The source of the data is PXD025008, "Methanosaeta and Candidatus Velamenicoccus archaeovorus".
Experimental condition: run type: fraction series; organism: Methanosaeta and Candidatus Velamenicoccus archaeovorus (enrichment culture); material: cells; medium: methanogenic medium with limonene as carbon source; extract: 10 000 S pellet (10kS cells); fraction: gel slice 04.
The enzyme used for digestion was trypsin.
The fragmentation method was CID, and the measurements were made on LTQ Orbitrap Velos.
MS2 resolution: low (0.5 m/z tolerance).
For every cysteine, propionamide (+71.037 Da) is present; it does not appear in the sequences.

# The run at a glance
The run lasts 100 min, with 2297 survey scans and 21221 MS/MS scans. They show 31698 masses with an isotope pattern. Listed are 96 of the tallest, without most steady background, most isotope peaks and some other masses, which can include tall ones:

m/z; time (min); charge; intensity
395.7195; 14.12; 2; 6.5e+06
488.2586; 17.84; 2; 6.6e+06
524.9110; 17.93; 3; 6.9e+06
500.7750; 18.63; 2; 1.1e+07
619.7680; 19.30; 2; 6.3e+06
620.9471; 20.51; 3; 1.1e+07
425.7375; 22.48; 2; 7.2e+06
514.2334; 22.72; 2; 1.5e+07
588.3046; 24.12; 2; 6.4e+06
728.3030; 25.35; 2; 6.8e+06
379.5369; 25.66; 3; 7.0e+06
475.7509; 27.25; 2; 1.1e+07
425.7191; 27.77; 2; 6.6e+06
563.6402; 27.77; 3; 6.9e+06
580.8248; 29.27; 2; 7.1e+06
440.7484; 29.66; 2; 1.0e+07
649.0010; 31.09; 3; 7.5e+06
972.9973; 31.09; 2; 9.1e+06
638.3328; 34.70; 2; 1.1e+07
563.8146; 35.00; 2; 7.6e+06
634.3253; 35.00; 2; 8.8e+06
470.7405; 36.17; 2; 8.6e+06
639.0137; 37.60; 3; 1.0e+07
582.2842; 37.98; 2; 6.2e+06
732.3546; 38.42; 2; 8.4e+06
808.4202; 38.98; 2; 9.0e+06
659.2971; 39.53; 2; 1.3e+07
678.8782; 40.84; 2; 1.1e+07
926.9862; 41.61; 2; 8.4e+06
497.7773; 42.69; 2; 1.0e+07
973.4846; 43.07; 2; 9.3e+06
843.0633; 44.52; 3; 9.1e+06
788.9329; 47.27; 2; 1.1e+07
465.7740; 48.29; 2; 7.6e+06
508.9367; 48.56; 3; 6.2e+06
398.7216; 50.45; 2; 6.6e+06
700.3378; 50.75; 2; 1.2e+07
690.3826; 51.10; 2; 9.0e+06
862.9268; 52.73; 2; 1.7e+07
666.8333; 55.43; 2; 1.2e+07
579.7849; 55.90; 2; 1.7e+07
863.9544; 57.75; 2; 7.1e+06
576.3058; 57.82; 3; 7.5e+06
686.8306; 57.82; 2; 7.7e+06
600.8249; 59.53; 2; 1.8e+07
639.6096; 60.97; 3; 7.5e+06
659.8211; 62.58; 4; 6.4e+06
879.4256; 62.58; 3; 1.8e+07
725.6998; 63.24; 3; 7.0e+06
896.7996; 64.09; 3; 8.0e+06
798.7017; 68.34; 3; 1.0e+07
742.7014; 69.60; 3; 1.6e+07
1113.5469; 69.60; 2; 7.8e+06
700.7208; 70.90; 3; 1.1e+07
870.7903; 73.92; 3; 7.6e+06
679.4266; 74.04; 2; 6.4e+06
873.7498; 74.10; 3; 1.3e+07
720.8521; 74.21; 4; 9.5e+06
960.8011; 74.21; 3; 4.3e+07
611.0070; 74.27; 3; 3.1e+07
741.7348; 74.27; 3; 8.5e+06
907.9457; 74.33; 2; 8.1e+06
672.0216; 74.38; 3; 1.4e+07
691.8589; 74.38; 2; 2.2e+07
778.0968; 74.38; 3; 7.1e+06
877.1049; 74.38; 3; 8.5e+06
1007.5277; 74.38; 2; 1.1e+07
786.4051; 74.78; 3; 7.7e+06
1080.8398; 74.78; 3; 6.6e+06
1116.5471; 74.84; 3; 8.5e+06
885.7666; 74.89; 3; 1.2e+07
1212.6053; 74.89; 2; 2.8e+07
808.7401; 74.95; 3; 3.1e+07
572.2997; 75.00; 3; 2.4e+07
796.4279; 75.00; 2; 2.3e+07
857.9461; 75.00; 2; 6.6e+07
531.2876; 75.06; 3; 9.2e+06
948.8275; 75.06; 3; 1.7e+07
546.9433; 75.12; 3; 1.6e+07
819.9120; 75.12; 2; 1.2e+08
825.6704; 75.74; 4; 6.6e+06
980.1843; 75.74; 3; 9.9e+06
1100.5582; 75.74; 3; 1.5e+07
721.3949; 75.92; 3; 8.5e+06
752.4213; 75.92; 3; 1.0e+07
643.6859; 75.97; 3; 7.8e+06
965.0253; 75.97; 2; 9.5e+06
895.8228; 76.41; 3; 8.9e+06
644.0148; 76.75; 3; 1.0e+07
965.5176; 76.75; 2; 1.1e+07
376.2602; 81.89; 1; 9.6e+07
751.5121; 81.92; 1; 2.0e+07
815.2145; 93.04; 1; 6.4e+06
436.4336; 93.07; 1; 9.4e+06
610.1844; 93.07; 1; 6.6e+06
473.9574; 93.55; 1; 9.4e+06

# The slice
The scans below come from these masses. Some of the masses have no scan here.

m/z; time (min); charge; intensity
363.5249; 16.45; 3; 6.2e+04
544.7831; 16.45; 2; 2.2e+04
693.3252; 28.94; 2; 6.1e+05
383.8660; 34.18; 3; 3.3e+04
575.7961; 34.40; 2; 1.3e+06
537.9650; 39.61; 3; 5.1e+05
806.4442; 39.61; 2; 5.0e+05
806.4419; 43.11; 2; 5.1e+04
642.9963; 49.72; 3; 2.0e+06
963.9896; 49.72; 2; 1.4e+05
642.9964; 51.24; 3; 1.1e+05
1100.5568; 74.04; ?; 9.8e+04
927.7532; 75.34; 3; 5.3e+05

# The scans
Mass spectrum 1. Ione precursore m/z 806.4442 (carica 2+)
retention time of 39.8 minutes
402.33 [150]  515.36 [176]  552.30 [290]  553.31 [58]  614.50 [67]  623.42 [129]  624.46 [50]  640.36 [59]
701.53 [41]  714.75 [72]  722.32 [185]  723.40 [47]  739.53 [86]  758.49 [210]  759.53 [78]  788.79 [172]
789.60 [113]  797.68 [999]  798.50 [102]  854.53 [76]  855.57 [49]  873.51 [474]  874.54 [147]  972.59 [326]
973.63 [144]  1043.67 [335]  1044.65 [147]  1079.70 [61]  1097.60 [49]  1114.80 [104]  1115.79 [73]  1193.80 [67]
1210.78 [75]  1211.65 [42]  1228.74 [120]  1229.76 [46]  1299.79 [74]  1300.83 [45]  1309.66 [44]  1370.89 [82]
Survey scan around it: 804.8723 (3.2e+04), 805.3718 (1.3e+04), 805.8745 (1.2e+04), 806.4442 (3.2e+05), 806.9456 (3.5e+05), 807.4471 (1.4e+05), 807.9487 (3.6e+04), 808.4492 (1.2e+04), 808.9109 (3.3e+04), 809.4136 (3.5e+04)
Interpretation: QLAANAAVDGSVIVQR (99%)
Annotation: y3 402.33, y4 515.36, b6-NH3 552.30, b6-NH3+i 553.31, y5 614.50, b7-NH3 623.42, b7-NH3+i 624.46, b7 640.36, y6 701.53, b8 739.53, y7 758.49, y7+i 759.53, prec-H2O²⁺ 797.68, b9 854.53, y8 873.51, y8+i 874.54, y9 972.59, y9+i 973.63, y10 1043.67, y10+i 1044.65, b12-H2O 1079.70, b12 1097.60, y11 1114.80, y11+i 1115.79, b13-NH3 1193.80, y12 1228.74, y12+i 1229.76, y13 1299.79, y13+i 1300.83, b14 1309.66, y14 1370.89

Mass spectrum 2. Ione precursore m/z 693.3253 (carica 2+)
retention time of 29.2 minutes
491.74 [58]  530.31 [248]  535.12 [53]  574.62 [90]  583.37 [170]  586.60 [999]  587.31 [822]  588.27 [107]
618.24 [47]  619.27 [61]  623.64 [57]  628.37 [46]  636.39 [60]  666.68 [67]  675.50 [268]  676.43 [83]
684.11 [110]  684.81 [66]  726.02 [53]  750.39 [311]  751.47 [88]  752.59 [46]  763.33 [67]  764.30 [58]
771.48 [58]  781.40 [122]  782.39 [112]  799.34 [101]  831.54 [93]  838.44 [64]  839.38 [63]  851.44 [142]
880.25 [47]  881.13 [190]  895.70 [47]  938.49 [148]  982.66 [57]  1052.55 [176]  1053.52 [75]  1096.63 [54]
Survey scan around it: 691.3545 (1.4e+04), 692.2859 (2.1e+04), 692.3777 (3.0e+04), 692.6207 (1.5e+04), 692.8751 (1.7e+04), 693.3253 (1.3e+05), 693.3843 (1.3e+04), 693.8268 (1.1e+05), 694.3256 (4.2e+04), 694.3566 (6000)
Interpretation: none found

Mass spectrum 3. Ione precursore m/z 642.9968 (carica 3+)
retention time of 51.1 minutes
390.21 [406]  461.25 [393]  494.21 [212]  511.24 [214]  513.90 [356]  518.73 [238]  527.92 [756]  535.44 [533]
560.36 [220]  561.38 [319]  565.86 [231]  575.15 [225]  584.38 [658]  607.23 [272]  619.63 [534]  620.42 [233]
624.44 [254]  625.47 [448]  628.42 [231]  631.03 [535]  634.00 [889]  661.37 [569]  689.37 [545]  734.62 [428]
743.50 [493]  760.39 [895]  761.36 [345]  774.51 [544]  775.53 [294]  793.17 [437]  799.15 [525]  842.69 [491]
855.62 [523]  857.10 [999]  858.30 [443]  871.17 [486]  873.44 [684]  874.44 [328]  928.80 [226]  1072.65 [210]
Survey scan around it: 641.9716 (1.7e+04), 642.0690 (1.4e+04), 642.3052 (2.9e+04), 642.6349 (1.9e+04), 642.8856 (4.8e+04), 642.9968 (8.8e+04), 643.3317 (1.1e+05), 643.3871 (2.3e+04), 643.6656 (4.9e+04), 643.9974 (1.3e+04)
Interpretation: ADGSEERLPVLAQDLDAK (99%)
Annotation: b10-H2O²⁺ 518.73, b10²⁺ 527.92, y10²⁺ 535.44, y5 561.38, y16-H2O³⁺ or b11-H2O²⁺ 575.15, b11²⁺ 584.38, y17³⁺ or b12²⁺ 619.63, y6 689.37, y13²⁺ 734.62, y7 760.39, y7+i 761.36, y14²⁺ 799.15, y15²⁺ 842.69, b16²⁺ 855.62, y16²⁺ 871.17, y8 873.44, y8+i 874.44, y17²⁺ 928.80

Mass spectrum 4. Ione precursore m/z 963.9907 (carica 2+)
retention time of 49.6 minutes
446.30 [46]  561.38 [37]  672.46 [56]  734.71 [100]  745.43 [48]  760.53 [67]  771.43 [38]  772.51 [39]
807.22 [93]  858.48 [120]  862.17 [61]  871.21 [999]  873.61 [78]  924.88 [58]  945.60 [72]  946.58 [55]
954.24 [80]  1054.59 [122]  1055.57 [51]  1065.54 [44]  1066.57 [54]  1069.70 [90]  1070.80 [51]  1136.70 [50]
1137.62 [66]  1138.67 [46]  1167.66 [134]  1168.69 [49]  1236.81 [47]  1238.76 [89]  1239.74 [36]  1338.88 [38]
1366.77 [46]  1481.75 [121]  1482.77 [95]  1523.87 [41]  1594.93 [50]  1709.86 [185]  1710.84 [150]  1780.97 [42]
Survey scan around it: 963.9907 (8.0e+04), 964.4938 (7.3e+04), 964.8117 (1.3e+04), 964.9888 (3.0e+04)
Same neutral mass as scan 3, in a different charge state, but 2 min earlier. Shared peaks include scan 3's y5, y7, y8, y13²⁺ and y16²⁺.
Interpretation: ADGSEERLPVLAQDLDAK (99%)
Annotation: y4 446.30, y5 561.38, y6-NH3 672.46, y13²⁺ 734.71, b7 745.43, y7 760.53, b8 858.48, y16-H2O²⁺ 862.17, y16²⁺ 871.21, y8 873.61, b10 1054.59, b10+i 1055.57, y10 1069.70, y10+i 1070.80, b11 1167.66, b11+i 1168.69, b12 1238.76, b12+i 1239.74, y12 1338.88, b13 1366.77, b14 1481.75, b14+i 1482.77, b15 1594.93, b16 1709.86, b16+i 1710.84, b17 1780.97

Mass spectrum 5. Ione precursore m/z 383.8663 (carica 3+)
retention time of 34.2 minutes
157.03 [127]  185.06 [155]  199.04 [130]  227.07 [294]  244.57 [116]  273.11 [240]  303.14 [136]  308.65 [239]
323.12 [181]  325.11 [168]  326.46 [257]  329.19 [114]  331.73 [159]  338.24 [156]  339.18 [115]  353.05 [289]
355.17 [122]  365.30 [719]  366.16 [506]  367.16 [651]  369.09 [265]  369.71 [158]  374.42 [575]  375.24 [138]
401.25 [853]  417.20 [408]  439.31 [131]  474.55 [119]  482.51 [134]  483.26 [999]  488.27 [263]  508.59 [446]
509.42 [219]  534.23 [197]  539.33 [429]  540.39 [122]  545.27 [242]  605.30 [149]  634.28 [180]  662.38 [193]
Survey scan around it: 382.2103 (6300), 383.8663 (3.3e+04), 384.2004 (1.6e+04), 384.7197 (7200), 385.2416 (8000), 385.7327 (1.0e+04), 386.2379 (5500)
Interpretation: ALFMAAGAQNR (99%)
Annotation: a2 or y1-H2O 157.03, b2 185.06, y4²⁺ 244.57, y5²⁺ 273.11, b6²⁺ 303.14, y6²⁺ 308.65, b7²⁺ 331.73, b8²⁺ 367.16, y3 417.20, y9²⁺ 483.26, y4 488.27, b5 534.23, y5 545.27, b6 605.30, b7 662.38

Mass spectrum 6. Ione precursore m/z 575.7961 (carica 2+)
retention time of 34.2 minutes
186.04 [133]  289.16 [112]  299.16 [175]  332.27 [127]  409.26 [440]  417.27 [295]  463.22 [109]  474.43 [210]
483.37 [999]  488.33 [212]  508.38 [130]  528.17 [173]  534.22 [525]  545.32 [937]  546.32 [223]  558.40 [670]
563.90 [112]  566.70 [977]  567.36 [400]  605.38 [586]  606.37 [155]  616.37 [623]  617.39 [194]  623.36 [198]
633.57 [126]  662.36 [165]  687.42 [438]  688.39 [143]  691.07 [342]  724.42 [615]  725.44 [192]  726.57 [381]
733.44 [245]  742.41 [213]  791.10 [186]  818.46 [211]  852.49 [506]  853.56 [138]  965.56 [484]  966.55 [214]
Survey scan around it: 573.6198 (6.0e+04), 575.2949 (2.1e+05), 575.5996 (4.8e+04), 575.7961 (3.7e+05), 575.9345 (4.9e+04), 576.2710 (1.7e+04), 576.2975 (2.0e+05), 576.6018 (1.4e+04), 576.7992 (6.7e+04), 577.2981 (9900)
Interpretation: ALFMAAGAQNR picked at isotope +1 (99%)
Annotation: y2 289.16, b3 332.27, y3 417.27, b4 463.22, y9²⁺ 483.37, y4 488.33, b5 534.22, y5 545.32, y5+i 546.32, prec-H2O²⁺ 566.70, b6 605.38, b6+i 606.37, y6 616.37, y6+i 617.39, b7 662.36, y7 687.42, y7+i 688.39, b8 733.44, y8 818.46, y9 965.56, y9+i 966.55

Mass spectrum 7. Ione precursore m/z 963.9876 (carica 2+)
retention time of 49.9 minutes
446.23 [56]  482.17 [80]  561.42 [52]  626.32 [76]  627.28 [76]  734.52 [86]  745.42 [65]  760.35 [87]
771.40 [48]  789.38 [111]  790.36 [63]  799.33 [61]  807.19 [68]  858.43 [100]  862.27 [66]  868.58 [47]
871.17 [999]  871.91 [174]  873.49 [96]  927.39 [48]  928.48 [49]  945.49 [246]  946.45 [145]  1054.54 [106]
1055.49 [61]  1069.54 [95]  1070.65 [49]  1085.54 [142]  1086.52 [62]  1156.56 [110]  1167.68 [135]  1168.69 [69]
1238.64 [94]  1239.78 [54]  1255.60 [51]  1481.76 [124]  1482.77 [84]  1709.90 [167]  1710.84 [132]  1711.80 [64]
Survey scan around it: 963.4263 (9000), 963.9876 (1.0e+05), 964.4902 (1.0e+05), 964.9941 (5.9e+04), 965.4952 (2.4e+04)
Same precursor as scan 4 and at about the same time. The peaks in common include that scan's b16, y4, y5, y7, y8, y10, y13²⁺ and y16²⁺.
Interpretation: ADGSEERLPVLAQDLDAK (99%)
Annotation: y4 446.23, y5 561.42, y13²⁺ 734.52, b7 745.42, y7 760.35, b8 858.43, y16²⁺ 871.17, y8 873.49, a9 927.39, y17²⁺ 928.48, b10 1054.54, b10+i 1055.49, y10 1069.54, y10+i 1070.65, b11 1167.68, b11+i 1168.69, b12 1238.64, b12+i 1239.78, b14 1481.76, b14+i 1482.77, b16 1709.90, b16+i 1710.84

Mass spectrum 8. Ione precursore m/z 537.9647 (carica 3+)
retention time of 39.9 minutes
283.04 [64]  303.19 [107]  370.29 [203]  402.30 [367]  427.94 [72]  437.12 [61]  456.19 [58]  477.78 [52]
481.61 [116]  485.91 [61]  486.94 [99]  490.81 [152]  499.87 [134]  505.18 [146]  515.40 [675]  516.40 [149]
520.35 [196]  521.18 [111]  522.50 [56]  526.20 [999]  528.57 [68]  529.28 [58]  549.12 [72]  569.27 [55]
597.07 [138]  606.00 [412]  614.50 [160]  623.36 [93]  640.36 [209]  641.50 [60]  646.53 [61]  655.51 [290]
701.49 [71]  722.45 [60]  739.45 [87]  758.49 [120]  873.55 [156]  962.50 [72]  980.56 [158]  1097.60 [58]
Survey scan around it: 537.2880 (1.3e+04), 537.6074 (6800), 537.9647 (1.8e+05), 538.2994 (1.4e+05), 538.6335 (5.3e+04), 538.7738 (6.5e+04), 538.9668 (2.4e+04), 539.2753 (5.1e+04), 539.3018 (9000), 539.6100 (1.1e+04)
Same neutral mass as scan 1, at another charge and at about the same time. Shared peaks include scan 1's b8, b12, y3, y4, y5, y6, y7 and y8.
Interpretation: QLAANAAVDGSVIVQR (99%)
Annotation: y2 303.19, b8²⁺ 370.29, y3 402.30, b9²⁺ 427.94, b10²⁺ 456.19, y9-H2O²⁺ 477.78, y9²⁺ 486.94, b11-H2O²⁺ 490.81, b11²⁺ 499.87, y4 515.40, y4+i 516.40, y10²⁺ 522.50, b6 569.27, b13-H2O²⁺ 597.07, b13²⁺ 606.00, y5 614.50, b7-NH3 623.36, b7 640.36, b14-H2O²⁺ 646.53, b14²⁺ 655.51, y6 701.49, b8-NH3 722.45, b8 739.45, y7 758.49, y8 873.55, b11-H2O 980.56, b12 1097.60

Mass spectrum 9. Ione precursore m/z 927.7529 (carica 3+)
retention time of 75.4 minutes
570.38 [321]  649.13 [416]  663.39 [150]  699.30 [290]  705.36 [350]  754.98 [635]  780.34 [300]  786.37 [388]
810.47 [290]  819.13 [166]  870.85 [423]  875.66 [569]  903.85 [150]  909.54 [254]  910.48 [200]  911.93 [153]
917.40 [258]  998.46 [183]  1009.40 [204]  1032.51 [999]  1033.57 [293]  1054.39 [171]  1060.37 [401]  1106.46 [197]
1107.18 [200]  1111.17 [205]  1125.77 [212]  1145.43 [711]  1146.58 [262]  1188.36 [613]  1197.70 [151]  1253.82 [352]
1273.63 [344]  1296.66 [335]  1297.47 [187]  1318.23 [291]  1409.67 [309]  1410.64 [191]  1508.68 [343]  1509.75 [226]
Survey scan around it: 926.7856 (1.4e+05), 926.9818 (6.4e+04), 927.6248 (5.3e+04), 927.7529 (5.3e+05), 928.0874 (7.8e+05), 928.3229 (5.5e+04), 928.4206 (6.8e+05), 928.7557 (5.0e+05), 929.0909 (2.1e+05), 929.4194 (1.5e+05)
Interpretation: ALAEFMFGDENALVQLDMSEYMEK (99%)
Annotation: y4 570.38, b12²⁺ 649.13, b6 663.39, y5 699.30, b13²⁺ 705.36, b14²⁺ 754.98, y6 786.37, b7 810.47, b15²⁺ 819.13, b16²⁺ 875.66, y7 917.40, b18²⁺ 998.46, y8 1032.51, y8+i 1033.57, y18²⁺ 1060.37, b20²⁺ 1106.46, y19²⁺ 1125.77, y9 1145.43, y9+i 1146.58, b21²⁺ 1188.36, b22²⁺ 1253.82, y10 1273.63, b12 1296.66, b12+i 1297.47, b23²⁺ 1318.23, b13 1409.67, b13+i 1410.64, b14 1508.68, b14+i 1509.75

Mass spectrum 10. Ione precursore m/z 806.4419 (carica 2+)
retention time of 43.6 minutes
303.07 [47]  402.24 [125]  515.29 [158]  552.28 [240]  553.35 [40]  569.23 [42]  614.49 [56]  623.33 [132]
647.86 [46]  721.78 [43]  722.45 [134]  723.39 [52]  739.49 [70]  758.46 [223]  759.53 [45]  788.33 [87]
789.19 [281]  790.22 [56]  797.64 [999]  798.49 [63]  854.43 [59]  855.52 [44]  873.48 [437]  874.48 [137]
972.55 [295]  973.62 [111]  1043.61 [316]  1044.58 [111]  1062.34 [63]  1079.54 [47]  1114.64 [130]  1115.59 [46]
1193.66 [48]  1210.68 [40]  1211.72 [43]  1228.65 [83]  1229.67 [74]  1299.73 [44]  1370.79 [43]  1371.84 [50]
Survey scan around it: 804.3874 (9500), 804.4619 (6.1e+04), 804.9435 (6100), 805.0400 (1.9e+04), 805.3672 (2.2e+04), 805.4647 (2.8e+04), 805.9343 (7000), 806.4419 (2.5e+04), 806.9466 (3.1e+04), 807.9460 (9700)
The same neutral mass as scan 8, in a different charge state, but 4 min later. Recurring here: scan 8's b6, b8, y2, y3, y4, y5, y7 and y8.
Interpretation: QLAANAAVDGSVIVQR (99%)
Annotation: y2 303.07, y3 402.24, y4 515.29, b6-NH3 552.28, b6-NH3+i 553.35, b6 569.23, y5 614.49, b7-NH3 623.33, b8-NH3 722.45, b8-NH3+i 723.39, b8 739.49, y7 758.46, y7+i 759.53, prec-H2O²⁺ 797.64, b9 854.43, y8 873.48, y8+i 874.48, y9 972.55, y9+i 973.62, y10 1043.61, y10+i 1044.58, b12-H2O 1079.54, y11 1114.64, y11+i 1115.59, b13-NH3 1193.66, y12-NH3 1211.72, y12 1228.65, y12+i 1229.67, y13 1299.73, y14 1370.79

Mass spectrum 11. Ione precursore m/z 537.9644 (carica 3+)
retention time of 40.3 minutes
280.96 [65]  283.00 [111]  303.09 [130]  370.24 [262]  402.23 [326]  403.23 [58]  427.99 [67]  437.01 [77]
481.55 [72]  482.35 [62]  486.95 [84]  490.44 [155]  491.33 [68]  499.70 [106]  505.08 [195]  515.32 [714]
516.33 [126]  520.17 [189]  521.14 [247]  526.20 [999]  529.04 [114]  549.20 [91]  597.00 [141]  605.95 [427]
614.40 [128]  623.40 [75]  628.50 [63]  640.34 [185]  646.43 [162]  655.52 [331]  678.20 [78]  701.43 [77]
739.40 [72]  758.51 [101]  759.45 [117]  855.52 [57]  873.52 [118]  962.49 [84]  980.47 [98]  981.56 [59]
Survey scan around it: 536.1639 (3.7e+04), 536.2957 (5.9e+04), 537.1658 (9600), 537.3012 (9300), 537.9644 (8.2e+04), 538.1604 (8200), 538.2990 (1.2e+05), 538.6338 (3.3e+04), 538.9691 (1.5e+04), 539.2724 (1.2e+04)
The same precursor as scan 8 and at about the same time. The peaks in common include scan 8's y2, y3, y4, y5, y6, y7, y8 and y9²⁺.
Interpretation: QLAANAAVDGSVIVQR (99%)
Annotation: y2 303.09, b8²⁺ 370.24, y3 402.23, y3+i 403.23, y9²⁺ 486.95, b11²⁺ 499.70, y4 515.32, y4+i 516.33, b13-H2O²⁺ 597.00, b13²⁺ 605.95, y5 614.40, b7-NH3 623.40, b7 640.34, b14-H2O²⁺ 646.43, b14²⁺ 655.52, y6 701.43, b8 739.40, y7 758.51, y8-H2O 855.52, y8 873.52, b11-H2O 980.47, b11-H2O+i 981.56

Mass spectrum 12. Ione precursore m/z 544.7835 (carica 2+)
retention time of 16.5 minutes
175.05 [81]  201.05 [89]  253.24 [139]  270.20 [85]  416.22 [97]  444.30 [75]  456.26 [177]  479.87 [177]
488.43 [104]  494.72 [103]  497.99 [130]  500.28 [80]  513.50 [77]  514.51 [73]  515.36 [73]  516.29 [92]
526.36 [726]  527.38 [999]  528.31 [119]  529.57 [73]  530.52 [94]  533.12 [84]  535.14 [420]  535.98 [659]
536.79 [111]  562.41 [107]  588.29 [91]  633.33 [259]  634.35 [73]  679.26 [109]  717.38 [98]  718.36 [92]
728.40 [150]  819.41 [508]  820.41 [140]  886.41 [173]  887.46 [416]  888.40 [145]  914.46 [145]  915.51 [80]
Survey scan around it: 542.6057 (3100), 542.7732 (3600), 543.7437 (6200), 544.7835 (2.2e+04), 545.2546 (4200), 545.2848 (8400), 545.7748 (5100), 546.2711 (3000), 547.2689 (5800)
Interpretation: LRGEAGGSWR (99%)
Annotation: y1 175.05, b2-NH3 253.24, b2 270.20, b4 456.26, y9²⁺ 488.43, b5 527.38, b5+i 528.31, prec-H2O²⁺ 535.98, y5 562.41, y6 633.33, y6+i 634.35, b8 728.40, y8 819.41, y8+i 820.41, b9 914.46, b9+i 915.51

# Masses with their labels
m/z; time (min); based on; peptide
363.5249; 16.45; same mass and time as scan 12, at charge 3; LRGEAGGSWR
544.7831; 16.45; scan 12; LRGEAGGSWR
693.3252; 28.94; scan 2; no label
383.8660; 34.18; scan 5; ALFMAAGAQNR
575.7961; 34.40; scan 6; ALFMAAGAQNR picked at isotope +1
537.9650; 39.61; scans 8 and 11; QLAANAAVDGSVIVQR
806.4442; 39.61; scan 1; QLAANAAVDGSVIVQR
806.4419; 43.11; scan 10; QLAANAAVDGSVIVQR
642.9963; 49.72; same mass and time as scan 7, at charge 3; ADGSEERLPVLAQDLDAK
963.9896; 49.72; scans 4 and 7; ADGSEERLPVLAQDLDAK
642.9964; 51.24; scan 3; ADGSEERLPVLAQDLDAK
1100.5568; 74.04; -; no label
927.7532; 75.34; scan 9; ALAEFMFGDENALVQLDMSEYMEK